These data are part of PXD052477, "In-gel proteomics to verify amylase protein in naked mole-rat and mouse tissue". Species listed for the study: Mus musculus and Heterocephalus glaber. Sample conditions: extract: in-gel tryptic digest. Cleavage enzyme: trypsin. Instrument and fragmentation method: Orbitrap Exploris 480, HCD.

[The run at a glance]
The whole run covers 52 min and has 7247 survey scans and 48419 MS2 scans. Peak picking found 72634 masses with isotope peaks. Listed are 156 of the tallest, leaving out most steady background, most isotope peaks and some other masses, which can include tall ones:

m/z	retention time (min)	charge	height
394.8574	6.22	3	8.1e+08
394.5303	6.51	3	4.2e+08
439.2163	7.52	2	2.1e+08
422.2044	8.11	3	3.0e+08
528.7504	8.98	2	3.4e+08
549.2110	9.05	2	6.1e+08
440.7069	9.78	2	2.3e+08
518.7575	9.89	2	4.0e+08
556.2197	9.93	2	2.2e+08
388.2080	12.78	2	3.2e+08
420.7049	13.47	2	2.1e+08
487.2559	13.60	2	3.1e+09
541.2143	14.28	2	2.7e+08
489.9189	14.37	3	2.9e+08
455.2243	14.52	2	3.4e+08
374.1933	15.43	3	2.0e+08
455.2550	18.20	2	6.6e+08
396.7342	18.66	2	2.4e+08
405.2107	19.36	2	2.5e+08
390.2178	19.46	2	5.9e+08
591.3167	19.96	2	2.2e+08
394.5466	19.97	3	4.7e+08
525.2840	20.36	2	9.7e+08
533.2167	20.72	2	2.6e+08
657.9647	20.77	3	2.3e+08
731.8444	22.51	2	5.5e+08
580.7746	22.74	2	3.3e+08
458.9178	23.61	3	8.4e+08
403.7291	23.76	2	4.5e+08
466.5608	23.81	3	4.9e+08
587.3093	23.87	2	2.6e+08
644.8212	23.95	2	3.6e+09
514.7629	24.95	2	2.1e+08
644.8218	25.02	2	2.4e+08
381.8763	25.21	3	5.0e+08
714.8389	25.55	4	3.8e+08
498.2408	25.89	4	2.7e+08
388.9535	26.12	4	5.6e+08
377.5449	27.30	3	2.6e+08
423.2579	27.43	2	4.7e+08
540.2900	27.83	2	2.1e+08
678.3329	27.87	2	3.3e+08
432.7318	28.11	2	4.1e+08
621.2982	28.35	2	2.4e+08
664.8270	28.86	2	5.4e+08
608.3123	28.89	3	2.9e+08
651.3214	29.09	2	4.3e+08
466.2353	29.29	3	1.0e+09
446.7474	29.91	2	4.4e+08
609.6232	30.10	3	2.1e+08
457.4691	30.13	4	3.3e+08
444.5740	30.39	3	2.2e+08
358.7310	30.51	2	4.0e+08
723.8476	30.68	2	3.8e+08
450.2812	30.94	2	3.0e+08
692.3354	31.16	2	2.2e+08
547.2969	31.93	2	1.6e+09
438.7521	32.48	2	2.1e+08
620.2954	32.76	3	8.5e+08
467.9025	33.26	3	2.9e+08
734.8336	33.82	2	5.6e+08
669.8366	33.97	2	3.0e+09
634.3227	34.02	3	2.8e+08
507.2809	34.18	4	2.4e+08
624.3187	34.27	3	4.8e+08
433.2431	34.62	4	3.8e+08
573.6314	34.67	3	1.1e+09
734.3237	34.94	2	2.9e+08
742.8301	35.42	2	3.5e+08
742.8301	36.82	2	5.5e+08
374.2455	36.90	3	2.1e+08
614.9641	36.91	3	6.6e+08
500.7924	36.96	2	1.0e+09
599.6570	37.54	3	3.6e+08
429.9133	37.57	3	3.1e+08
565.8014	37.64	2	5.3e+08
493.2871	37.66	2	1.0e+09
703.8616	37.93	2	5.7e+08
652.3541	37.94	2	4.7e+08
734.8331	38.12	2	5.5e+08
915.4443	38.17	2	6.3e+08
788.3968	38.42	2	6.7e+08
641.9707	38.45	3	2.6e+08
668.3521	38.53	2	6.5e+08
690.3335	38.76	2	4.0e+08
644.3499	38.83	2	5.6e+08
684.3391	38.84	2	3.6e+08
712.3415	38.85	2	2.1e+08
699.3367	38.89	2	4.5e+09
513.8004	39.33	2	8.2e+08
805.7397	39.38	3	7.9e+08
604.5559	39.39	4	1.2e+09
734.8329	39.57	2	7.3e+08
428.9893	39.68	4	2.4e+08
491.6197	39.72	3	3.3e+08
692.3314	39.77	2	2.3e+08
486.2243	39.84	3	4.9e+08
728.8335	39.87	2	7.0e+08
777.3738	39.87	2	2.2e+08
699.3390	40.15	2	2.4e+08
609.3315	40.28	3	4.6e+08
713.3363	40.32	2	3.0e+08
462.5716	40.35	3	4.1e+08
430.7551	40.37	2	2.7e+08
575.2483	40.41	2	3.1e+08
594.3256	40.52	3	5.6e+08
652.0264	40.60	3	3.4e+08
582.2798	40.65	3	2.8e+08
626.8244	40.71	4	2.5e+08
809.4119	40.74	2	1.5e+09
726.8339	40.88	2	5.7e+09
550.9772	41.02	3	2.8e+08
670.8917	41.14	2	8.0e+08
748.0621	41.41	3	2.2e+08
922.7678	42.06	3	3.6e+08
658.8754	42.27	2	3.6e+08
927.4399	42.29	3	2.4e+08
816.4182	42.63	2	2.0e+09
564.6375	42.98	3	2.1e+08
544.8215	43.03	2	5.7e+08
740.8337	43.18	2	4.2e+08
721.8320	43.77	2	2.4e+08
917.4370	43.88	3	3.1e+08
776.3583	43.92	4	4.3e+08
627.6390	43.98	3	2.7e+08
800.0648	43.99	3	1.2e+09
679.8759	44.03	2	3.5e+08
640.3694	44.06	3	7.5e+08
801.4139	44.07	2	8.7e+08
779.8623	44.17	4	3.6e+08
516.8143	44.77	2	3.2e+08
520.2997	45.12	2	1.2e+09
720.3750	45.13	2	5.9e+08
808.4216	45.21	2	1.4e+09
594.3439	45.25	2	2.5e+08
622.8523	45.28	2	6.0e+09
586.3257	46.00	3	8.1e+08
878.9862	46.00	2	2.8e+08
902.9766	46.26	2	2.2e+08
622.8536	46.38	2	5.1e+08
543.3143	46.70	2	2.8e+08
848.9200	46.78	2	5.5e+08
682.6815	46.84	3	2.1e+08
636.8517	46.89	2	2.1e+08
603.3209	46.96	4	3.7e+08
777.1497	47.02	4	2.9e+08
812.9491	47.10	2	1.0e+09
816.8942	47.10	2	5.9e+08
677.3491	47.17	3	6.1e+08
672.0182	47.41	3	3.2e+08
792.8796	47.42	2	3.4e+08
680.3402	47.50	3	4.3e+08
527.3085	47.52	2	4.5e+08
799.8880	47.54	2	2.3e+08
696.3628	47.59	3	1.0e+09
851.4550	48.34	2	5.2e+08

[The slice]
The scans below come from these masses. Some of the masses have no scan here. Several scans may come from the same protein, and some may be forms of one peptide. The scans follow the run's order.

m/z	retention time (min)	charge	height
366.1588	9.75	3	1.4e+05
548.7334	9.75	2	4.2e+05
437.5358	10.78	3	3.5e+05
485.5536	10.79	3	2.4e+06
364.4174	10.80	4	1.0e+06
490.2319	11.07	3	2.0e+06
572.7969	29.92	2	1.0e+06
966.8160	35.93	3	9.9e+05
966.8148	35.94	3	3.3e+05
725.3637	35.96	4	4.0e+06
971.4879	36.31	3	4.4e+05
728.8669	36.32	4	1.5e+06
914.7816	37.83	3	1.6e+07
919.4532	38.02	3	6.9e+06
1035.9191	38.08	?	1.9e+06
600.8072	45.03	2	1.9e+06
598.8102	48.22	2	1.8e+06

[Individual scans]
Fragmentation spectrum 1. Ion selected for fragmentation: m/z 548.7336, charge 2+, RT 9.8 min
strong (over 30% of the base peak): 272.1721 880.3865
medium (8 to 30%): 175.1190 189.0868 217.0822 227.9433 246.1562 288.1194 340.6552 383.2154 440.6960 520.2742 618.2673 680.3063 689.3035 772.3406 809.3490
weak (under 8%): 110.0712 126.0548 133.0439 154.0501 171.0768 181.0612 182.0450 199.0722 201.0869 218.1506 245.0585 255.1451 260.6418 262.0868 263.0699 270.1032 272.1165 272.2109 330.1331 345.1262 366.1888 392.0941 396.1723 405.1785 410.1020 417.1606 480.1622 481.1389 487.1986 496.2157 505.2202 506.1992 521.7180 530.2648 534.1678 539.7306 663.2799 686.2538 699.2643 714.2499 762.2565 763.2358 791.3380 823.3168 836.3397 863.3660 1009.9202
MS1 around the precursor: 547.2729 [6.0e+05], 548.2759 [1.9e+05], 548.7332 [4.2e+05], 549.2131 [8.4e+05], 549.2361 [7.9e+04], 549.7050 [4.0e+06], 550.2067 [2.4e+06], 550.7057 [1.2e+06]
Call: SEAEC[Carbamidomethyl]HHAR
Assignment confidence: 0.99
Protein: PHD finger protein 24 (Phf24, Q80TL4, Mus musculus)
Explained peaks:
mz,ion
880.3865,y7+
217.0822,b2+
680.3063,y5+
440.6960,y7++
383.2154,y3+
520.2742,y4+
809.3490,y6+
189.0868,a2+
175.1190,y1+
246.1562,y2+
288.1194,b3+
340.6552,y5++
396.1723,y6-H2O++
505.2202,y8++
201.0869,internal-EA
405.1785,y6++
539.7306,precursor-H2O++
496.2157,y8-H2O++
417.1606,b4+
686.2538,a6+
110.0712,imm(H)
714.2499,b6+
863.3660,y7-NH3+
133.0439,imm(C(cam))
260.6418,y4++
366.1888,y3-NH3+
663.2799,y5-NH3+
791.3380,y6-H2O+
199.0722,b2-H2O+

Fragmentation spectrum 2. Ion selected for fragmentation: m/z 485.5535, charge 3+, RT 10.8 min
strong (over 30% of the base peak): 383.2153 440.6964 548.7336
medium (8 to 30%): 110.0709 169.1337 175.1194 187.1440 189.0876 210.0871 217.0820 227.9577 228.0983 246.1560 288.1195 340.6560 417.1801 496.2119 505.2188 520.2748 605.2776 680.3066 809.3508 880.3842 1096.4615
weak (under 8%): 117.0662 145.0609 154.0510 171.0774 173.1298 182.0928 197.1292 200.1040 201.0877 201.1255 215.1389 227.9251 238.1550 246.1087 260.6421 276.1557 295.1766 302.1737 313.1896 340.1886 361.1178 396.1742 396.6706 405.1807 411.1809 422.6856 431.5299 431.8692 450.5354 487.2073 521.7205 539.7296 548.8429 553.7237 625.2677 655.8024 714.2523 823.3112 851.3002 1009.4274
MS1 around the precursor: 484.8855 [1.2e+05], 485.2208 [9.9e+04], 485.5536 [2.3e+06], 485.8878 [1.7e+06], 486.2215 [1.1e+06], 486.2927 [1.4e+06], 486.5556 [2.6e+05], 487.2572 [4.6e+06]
Against scan 1, the neutral mass is about 358.19 Da heavier. The peaks in common include that scan's y4++, y5+, y5++, y6+, y6++, y7+, y7++ and y8++.
Call: GSTISEAEC[Carbamidomethyl]HHAR
Assignment confidence: 0.99
Protein: PHD finger protein 24 (Phf24, Q80TL4, Mus musculus)
Explained peaks:
mz,ion
548.7336,y9++
440.6964,y7++
383.2153,y3+
880.3842,y7+
187.1440,internal-TI-CO
680.3066,y5+
228.0983,b3-H2O+
520.2748,y4+
809.3508,y6+
1096.4615,y9+
246.1560,y2+
189.0876,internal-ST
217.0820,internal-SE
496.2119,y8-H2O++
175.1194,y1+
605.2776,y10++
505.2188,y8++
340.6560,y5++
288.1195,internal-SEA
110.0709,imm(H)
396.1742,y6-H2O++
145.0609,b2+
117.0662,a2+
539.7296,y9-H2O++
405.1807,y6++
201.0877,internal-EA
1009.4274,y8+
215.1389,internal-TI
197.1292,internal-TI-H2O
171.0774,internal-ST-H2O
260.6421,y4++
246.1087,b3+
655.8024,y11++
302.1737,internal-STI
361.1178,internal-AEC[Carbamidomethyl]
201.1255,internal-IS
173.1298,internal-IS-CO

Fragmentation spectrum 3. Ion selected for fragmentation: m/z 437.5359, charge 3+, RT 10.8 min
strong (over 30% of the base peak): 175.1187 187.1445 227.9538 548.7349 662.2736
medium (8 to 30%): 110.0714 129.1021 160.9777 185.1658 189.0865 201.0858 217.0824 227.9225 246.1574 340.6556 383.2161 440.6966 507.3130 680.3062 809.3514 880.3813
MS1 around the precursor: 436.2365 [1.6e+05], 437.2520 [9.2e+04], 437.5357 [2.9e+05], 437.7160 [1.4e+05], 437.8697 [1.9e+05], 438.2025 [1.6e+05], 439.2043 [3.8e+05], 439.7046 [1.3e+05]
Against scan 2, this peptide measures about 144.05 Da lighter. The two peak together, so the shorter may have broken off the longer in the ion source. Recurring here: that scan's y2+, y3+, y5+, y5++, y6+, y7+, y7++ and y9++.
Call: TISEAEC[Carbamidomethyl]HHAR
Assignment confidence: 0.99
Protein: PHD finger protein 24 (Phf24, Q80TL4, Mus musculus)
Explained peaks:
mz,ion
187.1445,a2+
548.7349,y9++
175.1187,y1+
440.6966,y7++
809.3514,y6+
383.2161,y3+
880.3813,y7+
217.0824,internal-SE
680.3062,y5+
189.0865,internal-SE-CO
110.0714,imm(H)
246.1574,y2+
201.0858,internal-EA
340.6556,y5++

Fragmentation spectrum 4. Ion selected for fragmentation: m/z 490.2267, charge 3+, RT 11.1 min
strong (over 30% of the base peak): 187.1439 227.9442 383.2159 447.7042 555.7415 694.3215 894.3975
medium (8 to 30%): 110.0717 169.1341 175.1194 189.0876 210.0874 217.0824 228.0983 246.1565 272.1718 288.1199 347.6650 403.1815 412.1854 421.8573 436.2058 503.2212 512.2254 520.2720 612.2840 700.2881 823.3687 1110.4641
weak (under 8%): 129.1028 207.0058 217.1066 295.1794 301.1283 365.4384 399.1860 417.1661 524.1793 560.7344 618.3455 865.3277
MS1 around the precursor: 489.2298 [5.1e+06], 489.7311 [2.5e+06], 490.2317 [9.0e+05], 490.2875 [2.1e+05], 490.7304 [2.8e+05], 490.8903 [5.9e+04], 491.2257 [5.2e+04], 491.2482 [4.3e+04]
Compared with scan 2, this peptide measures about 14.02 Da heavier. The peaks in common include scan 2's y1+, y2+, y3+ and y4+. Shifted by that mass, divided by the ion's charge: scan 2's y5+ to 694.3215, y5++ to 347.6650, y6+ to 823.3687, y6++ to 412.1854, y7+ to 894.3975.
Call: GSTISEAEC[Propionamide]HHAR
Assignment confidence: 0.90
Protein: PHD finger protein 24 (Phf24, Q80TL4, Mus musculus)
Explained peaks:
mz,ion
555.7415,y9++
383.2159,y3+
694.3215,y5+
447.7042,y7++
894.3975,y7+
228.0983,b3-H2O+
217.0824,internal-SE
612.2840,y10++
823.3687,y6+
512.2254,y8++
520.2720,y4+
246.1565,y2+
189.0876,internal-ST
347.6650,y5++
503.2212,y8-H2O++
412.1854,y6++
110.0717,imm(H)
288.1199,internal-SEA
175.1194,y1+
403.1815,y6-H2O++

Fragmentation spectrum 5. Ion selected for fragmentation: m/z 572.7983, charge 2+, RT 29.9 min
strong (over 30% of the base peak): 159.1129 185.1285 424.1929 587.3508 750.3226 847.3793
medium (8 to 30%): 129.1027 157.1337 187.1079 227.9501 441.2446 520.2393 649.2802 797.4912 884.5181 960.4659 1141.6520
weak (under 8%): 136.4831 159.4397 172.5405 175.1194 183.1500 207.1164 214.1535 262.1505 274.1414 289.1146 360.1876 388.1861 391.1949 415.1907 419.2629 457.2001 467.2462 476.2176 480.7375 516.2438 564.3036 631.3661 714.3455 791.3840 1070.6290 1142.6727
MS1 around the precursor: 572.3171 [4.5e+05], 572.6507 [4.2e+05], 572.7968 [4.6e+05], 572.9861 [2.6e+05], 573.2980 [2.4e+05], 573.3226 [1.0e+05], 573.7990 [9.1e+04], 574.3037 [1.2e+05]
Call: ALLPTEQ[Deamidated]ESR
Assignment confidence: 0.99
Protein: PHD finger protein 24 (Phf24, Q80TL4, Mus musculus)
Explained peaks:
mz,ion
847.3793,y7+
424.1929,y7++
185.1285,b2+
750.3226,y6+
157.1337,a2+
649.2802,y5+
520.2393,y4+
960.4659,y8+
262.1505,y2+
175.1194,y1+
480.7375,y8++
391.1949,y3+
415.1907,y7-H2O++

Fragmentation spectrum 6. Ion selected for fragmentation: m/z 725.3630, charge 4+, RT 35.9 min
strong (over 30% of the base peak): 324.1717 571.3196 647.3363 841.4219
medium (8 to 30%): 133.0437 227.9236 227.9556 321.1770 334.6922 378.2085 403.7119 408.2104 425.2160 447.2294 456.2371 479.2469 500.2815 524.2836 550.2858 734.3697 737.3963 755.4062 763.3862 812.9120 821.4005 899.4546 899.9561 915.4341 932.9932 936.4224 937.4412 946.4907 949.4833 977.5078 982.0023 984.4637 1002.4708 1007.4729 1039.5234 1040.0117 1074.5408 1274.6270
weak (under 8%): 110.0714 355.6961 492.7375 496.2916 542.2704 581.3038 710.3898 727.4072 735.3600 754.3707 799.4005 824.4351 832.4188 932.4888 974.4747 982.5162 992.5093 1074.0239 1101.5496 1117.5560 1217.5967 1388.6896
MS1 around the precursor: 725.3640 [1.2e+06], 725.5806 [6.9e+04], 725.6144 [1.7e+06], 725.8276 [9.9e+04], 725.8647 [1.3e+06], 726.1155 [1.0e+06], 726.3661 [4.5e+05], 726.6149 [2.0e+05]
Call: RLTEAPSC[Carbamidomethyl]SVSISHVGPIADSSPAASSSK
Assignment confidence: 0.99
Protein: PHD finger protein 24 (Phf24, Q80TL4, Mus musculus)
Explained peaks:
mz,ion
647.3363,y7+
571.3196,b5+
324.1717,y7++
841.4219,b16++
899.9561,y19++ M+1
1274.6270,y14+
984.4637,b9-H2O+
755.4062,b7+
936.4224,y10+
821.4005,y9+
734.3697,y8+
1002.4708,b9+
899.4546,y19++
946.4907,b18++
479.2469,y5+
500.2815,b4+
1039.5234,b20++
1007.4729,y11+
812.9120,b15++
550.2858,y6+
408.2104,y4+
915.4341,b8+
982.0023,b19++
378.2085,b7++
425.2160,internal-SISH
737.3963,b7-H2O+
321.1770,y3+
763.3862,b14++
133.0437,imm(C(cam))
334.6922,b6++
992.5093,y21++
799.4005,y17++
1117.5560,b22-H2O++
974.4747,a9+
754.3707,b14-H2O++
832.4188,b16-H2O++
1101.5496,b10+
1388.6896,b13+
542.2704,b15+++
1074.0239,b21-H2O++
110.0714,imm(H)
727.4072,a7+
1217.5967,y13+
492.7375,b9-H2O++

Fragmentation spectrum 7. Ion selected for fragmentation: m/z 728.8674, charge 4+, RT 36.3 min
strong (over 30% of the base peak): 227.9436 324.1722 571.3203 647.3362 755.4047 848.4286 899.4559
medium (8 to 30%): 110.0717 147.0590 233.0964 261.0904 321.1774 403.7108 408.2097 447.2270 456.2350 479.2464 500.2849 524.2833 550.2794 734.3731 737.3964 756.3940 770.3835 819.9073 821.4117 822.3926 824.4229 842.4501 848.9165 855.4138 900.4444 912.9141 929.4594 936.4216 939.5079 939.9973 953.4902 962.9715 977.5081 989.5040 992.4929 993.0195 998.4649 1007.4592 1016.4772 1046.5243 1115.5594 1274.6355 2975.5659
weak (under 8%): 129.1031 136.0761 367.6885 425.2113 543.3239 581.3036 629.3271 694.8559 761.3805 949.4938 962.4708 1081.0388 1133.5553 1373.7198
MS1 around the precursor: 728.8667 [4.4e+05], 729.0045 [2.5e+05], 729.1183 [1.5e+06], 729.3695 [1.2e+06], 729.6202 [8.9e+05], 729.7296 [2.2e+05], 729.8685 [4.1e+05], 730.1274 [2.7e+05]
Against scan 6, the neutral mass is about 14.02 Da heavier. Recurring here: that scan's y7++, y8+, y9+, y10+, y11+, y14+, y19++ and y21++. Shifted by that mass, divided by the ion's charge: scan 6's b8+ to 929.4594, b9+ to 1016.4772, b10+ to 1115.5594, b14++ to 770.3835, b15++ to 819.9073.
Call: RLTEAPSC[Propionamide]SVSISHVGPIADSSPAASSSK
Assignment confidence: 0.90
Protein: PHD finger protein 24 (Phf24, Q80TL4, Mus musculus)
Explained peaks:
mz,ion
647.3362,y7+
571.3203,b5+
848.4286,b16++
324.1722,y7++
755.4047,b7+
899.4559,y19++
998.4649,b9-H2O+
550.2794,y6+
953.4902,b18++
821.4117,y9+
734.3731,y8+
1016.4772,b9+
936.4216,y10+
1274.6355,y14+
479.2464,y5+
500.2849,b4+
1007.4592,y11+
737.3964,b7-H2O+
408.2097,y4+
1046.5243,b20++
929.4594,b8+
1115.5594,b10+
819.9073,b15++
110.0717,imm(H)
321.1774,y3+
992.4929,y21++
770.3835,b14++
939.9973,y20-H2O++
761.3805,b14-H2O++
425.2113,internal-SISH
129.1031,y1-H2O+
367.6885,y8++
1133.5553,b22++
1081.0388,b21-H2O++
629.3271,y7-H2O+
543.3239,a5+

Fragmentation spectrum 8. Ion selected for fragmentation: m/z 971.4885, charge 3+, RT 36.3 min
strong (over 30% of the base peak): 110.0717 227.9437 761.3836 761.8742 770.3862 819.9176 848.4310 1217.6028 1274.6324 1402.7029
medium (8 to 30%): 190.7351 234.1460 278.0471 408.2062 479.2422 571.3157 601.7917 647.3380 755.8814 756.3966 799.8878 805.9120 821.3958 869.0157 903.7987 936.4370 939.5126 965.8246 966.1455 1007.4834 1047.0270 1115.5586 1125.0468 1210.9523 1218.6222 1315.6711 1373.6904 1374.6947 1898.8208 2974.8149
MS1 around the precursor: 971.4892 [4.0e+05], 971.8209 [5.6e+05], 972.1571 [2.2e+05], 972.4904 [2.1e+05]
The same neutral mass as scan 7, at another charge and at about the same time. Recurring here: that scan's b15++, b16++, y4+, y5+, y7+, y9+, y10+ and y14+.
Call: RLTEAPSC[Propionamide]SVSISHVGPIADSSPAASSSK
Assignment confidence: 0.65
Protein: PHD finger protein 24 (Phf24, Q80TL4, Mus musculus), if the peptide is right
Explained peaks:
mz,ion
1274.6324,y14+
761.8742,b14-NH3++
1217.6028,y13+
848.4310,b16++
819.9176,b15++
761.3836,b14-H2O++
110.0717,imm(H)
1402.7029,b13+
770.3862,b14++
647.3380,y7+
1374.6947,y15+ M+1
755.8814,y16++
965.8246,precursor-NH3+++
1373.6904,y15+
1007.4834,y11+
1315.6711,b12+
821.3958,y9+
1125.0468,b22-NH3++
1115.5586,b10+
234.1460,y2+
601.7917,b11++
408.2062,y4+
571.3157,b5+
936.4370,y10+
479.2422,y5+

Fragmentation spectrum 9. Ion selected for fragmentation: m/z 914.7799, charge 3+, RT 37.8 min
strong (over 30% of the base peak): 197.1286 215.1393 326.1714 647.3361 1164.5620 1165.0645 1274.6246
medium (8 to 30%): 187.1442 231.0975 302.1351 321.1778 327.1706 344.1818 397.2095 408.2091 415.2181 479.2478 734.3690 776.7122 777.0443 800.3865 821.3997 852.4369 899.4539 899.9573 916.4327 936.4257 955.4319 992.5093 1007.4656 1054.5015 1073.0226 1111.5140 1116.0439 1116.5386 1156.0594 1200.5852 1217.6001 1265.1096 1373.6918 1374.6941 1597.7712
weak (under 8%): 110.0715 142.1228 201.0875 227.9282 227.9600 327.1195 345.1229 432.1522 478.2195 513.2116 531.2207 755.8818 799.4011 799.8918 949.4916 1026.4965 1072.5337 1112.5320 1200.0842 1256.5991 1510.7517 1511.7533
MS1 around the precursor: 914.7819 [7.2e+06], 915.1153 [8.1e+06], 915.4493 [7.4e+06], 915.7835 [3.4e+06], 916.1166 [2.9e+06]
Against scan 6, the neutral mass is about 156.11 Da lighter. Recurring here: that scan's y9+, y10+, y11+, y13+, y14+, y17++, y19++ and y21++. Shifted by that mass: that scan's b4+ to 344.1818 (b3+ here), b5+ to 415.2181 (b4+ here).
Call: LTEAPSC[Carbamidomethyl]SVSISHVGPIADSSPAASSSK
Assignment confidence: 0.99
Protein: PHD finger protein 24 (Phf24, Q80TL4, Mus musculus)
Explained peaks:
mz,ion
1165.0645,y24++ M+1
1274.6246,y14+
1164.5620,y24++
326.1714,b3-H2O+
647.3361,y7+
197.1286,b2-H2O+
215.1393,b2+
187.1442,a2+
344.1818,b3+
821.3997,y9+
302.1351,internal-TEA
1200.5852,y13-NH3+
1007.4656,y11+
1217.6001,y13+
1116.5386,y23++ M+1
415.2181,b4+
408.2091,y4+
397.2095,b4-H2O+
899.9573,y19++ M+1
936.4257,y10+
1156.0594,y24-NH3++
231.0975,internal-TE
1374.6941,y15+ M+1
1116.0439,y23++
899.4539,y19++
992.5093,y21++
1373.6918,y15+
479.2478,y5+
800.3865,y25+++
321.1778,y3+
1597.7712,y17+
734.3690,y8+
1200.0842,y25++
110.0715,imm(H)
201.0875,internal-EA
531.2207,internal-PSC[Carbamidomethyl]SV
1511.7533,y16+ M+1
755.8818,y16++
345.1229,internal-PSC[Carbamidomethyl]
1510.7517,y16+
432.1522,internal-PSC[Carbamidomethyl]S
799.4011,y17++

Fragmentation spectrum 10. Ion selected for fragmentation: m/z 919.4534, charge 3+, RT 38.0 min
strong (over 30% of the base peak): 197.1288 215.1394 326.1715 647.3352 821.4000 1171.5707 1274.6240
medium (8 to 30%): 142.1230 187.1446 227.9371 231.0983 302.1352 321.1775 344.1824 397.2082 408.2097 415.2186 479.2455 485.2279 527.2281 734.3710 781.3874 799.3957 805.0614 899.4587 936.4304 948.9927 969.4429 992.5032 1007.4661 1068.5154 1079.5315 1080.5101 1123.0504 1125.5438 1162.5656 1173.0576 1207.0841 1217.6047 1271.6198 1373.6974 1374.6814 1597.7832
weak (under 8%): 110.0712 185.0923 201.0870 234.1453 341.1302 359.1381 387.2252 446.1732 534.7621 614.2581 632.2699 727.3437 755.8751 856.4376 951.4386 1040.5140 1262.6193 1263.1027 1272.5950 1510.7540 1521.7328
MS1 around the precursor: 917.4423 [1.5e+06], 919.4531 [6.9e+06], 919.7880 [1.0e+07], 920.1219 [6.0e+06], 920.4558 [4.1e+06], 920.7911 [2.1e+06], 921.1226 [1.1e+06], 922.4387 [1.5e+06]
Against scan 9, this peptide measures about 14.02 Da heavier. The peaks in common include that scan's y14+, y15+, y16+, y16++, y17+, y17++, y19++ and y21++. Moved by the same mass, divided by the ion's charge: that scan's y23++ to 1123.0504, y24++ to 1171.5707, y25++ to 1207.0841, y25+++ to 805.0614.
Call: LTEAPSC[Propionamide]SVSISHVGPIADSSPAASSSK
Assignment confidence: 0.90
Protein: PHD finger protein 24 (Phf24, Q80TL4, Mus musculus)
Explained peaks:
mz,ion
1171.5707,y24++
1274.6240,y14+
326.1715,b3-H2O+
197.1288,b2-H2O+
647.3352,y7+
215.1394,b2+
821.4000,y9+
344.1824,b3+
187.1446,a2+
302.1352,internal-TEA
1007.4661,y11+
1217.6047,y13+
1123.0504,y23++
415.2186,b4+
1373.6974,y15+
936.4304,y10+
1079.5315,y22++
1207.0841,y25++
992.5032,y21++
408.2097,y4+
899.4587,y19++
397.2082,b4-H2O+
479.2455,y5+
231.0983,internal-TE
1271.6198,y26++
1162.5656,y24-H2O++
799.3957,y17++
734.3710,y8+
1597.7832,y17+
948.9927,y20++
805.0614,y25+++
321.1775,y3+
341.1302,internal-PSC[Propionamide]-H2O
185.0923,internal-PS
110.0712,imm(H)
755.8751,y16++
359.1381,internal-PSC[Propionamide]
1262.6193,y26-H2O++
1510.7540,y16+
632.2699,internal-PSC[Propionamide]SVS
201.0870,internal-EA
1521.7328,b15-H2O+
387.2252,a4+
1263.1027,y26-NH3++
446.1732,internal-PSC[Propionamide]S
234.1453,y2+

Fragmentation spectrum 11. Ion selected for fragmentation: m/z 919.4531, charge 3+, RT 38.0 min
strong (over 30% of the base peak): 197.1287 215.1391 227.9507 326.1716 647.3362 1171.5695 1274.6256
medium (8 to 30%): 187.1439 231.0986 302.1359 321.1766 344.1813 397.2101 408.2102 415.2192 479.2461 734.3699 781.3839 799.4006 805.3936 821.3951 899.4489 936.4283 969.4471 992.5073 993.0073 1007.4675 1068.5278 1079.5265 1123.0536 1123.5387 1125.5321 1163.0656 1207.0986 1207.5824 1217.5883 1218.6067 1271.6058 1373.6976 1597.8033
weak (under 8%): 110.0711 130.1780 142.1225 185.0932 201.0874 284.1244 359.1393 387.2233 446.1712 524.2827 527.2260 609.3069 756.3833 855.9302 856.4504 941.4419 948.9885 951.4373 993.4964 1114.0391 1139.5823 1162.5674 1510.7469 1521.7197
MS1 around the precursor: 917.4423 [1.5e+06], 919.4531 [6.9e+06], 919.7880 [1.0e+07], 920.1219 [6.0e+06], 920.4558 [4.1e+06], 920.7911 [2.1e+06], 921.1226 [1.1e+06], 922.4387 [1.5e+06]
The same precursor as scan 10 and at about the same time. The peaks in common include that scan's y19++, y20++, y21++, y22++, y23++, y24++, y25++ and y26++.
Call: LTEAPSC[Propionamide]SVSISHVGPIADSSPAASSSK
Assignment confidence: 0.90
Protein: PHD finger protein 24 (Phf24, Q80TL4, Mus musculus)
Explained peaks:
mz,ion
1171.5695,y24++
1274.6256,y14+
326.1716,b3-H2O+
647.3362,y7+
197.1287,b2-H2O+
215.1391,b2+
821.3951,y9+
187.1439,a2+
302.1359,internal-TEA
936.4283,y10+
1007.4675,y11+
1217.5883,y13+
344.1813,b3+
408.2102,y4+
993.0073,y21++ M+1
1207.0986,y25++
899.4489,y19++
1373.6976,y15+
1123.0536,y23++
397.2101,b4-H2O+
992.5073,y21++
1079.5265,y22++
415.2192,b4+
1163.0656,y24-NH3++
1218.6067,b25++
1271.6058,y26++
734.3699,y8+
799.4006,y17++
1597.8033,y17+
479.2461,y5+
231.0986,internal-TE
321.1766,y3+
948.9885,y20++
941.4419,b9-H2O+
446.1712,internal-PSC[Propionamide]S
387.2233,a4+
201.0874,internal-EA
1162.5674,y24-H2O++
110.0711,imm(H)
855.9302,y18++
284.1244,internal-TEA-H2O
1510.7469,y16+
359.1393,internal-PSC[Propionamide]
1521.7197,b15-H2O+
185.0932,internal-PS
609.3069,y13++
1114.0391,y23-H2O++

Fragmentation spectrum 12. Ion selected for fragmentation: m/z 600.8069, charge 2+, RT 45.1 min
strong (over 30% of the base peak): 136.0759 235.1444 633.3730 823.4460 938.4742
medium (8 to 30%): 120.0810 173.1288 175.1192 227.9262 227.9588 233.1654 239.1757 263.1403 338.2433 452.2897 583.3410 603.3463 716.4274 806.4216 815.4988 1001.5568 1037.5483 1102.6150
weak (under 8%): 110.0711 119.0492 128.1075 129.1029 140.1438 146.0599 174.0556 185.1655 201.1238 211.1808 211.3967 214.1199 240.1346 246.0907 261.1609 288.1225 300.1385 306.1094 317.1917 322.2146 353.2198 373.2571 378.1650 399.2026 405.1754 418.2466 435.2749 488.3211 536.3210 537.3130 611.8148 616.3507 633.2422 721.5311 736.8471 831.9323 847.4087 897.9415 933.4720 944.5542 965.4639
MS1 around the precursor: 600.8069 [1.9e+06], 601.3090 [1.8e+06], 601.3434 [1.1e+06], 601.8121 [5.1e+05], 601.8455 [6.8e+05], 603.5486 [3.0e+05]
Call: YVDW[Trp->Kynurenin]PTFLR
Assignment confidence: 0.90
Protein: PHD finger protein 24 (Phf24, Q80TL4, Mus musculus)
Explained peaks:
mz,ion
633.3730,y5+
235.1444,a2+
136.0759,imm(Y)
938.4742,y7+
823.4460,y6+
263.1403,b2+
806.4216,y6-NH3+
120.0810,imm(F)
175.1192,y1+
1037.5483,y8+
233.1654,internal-FL-CO
616.3507,y5-NH3+
536.3210,y4+
378.1650,b3+
306.1094,internal-DW[Trp->Kynurenin]
261.1609,internal-FL
317.1917,y5++
405.1754,internal-VDW[Trp->Kynurenin]
418.2466,y3-NH3+
435.2749,y3+

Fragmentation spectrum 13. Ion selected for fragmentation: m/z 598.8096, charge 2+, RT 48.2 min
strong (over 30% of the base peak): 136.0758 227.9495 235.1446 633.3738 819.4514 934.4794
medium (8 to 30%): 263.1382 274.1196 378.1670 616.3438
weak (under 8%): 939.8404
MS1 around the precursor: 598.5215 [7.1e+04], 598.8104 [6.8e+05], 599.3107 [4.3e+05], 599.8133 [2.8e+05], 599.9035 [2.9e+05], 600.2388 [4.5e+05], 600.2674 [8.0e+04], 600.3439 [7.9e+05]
Relative to scan 12, this peptide measures about 3.99 Da lighter. Recurring here: that scan's b2+, b3+ and y5+. Shifted by that mass: that scan's y6+ to 819.4514, y7+ to 934.4794.
Call: YVDWPTFLR
Assignment confidence: 0.90
Protein: PHD finger protein 24 (Phf24, Q80TL4, Mus musculus)
Explained peaks:
mz,ion
633.3738,y5+
934.4794,y7+
235.1446,a2+
136.0758,imm(Y)
819.4514,y6+
378.1670,b3+
616.3438,y5-NH3+
263.1382,b2+

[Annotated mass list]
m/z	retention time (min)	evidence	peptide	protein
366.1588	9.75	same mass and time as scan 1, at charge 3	SEAEC[Carbamidomethyl]HHAR	Phf24
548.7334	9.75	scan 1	SEAEC[Carbamidomethyl]HHAR	Phf24
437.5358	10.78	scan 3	TISEAEC[Carbamidomethyl]HHAR	Phf24
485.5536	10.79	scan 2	GSTISEAEC[Carbamidomethyl]HHAR	Phf24
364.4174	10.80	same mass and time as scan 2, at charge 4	GSTISEAEC[Carbamidomethyl]HHAR	Phf24
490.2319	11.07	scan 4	GSTISEAEC[Propionamide]HHAR	Phf24
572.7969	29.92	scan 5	ALLPTEQ[Deamidated]ESR	Phf24
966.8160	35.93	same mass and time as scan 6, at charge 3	RLTEAPSC[Carbamidomethyl]SVSISHVGPIADSSPAASSSK	Phf24
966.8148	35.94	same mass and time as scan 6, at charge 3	RLTEAPSC[Carbamidomethyl]SVSISHVGPIADSSPAASSSK	Phf24
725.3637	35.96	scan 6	RLTEAPSC[Carbamidomethyl]SVSISHVGPIADSSPAASSSK	Phf24
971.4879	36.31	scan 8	RLTEAPSC[Propionamide]SVSISHVGPIADSSPAASSSK (uncertain)	Phf24, if the peptide is right
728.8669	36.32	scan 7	RLTEAPSC[Propionamide]SVSISHVGPIADSSPAASSSK	Phf24
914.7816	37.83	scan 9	LTEAPSC[Carbamidomethyl]SVSISHVGPIADSSPAASSSK	Phf24
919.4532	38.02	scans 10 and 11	LTEAPSC[Propionamide]SVSISHVGPIADSSPAASSSK	Phf24
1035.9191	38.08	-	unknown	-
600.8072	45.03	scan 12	YVDW[Trp->Kynurenin]PTFLR	Phf24
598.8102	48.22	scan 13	YVDWPTFLR	Phf24

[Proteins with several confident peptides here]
- Scans 1, 2, 3, 4, 5, 6, 7, 9, 10, 11, 12 and 13: 7 peptides of PHD finger protein 24 (Phf24, Q80TL4, Mus musculus). These scans cover residues 308-320, 327-355 and 360-378 of its 400 residues. Scan 8 may belong here too.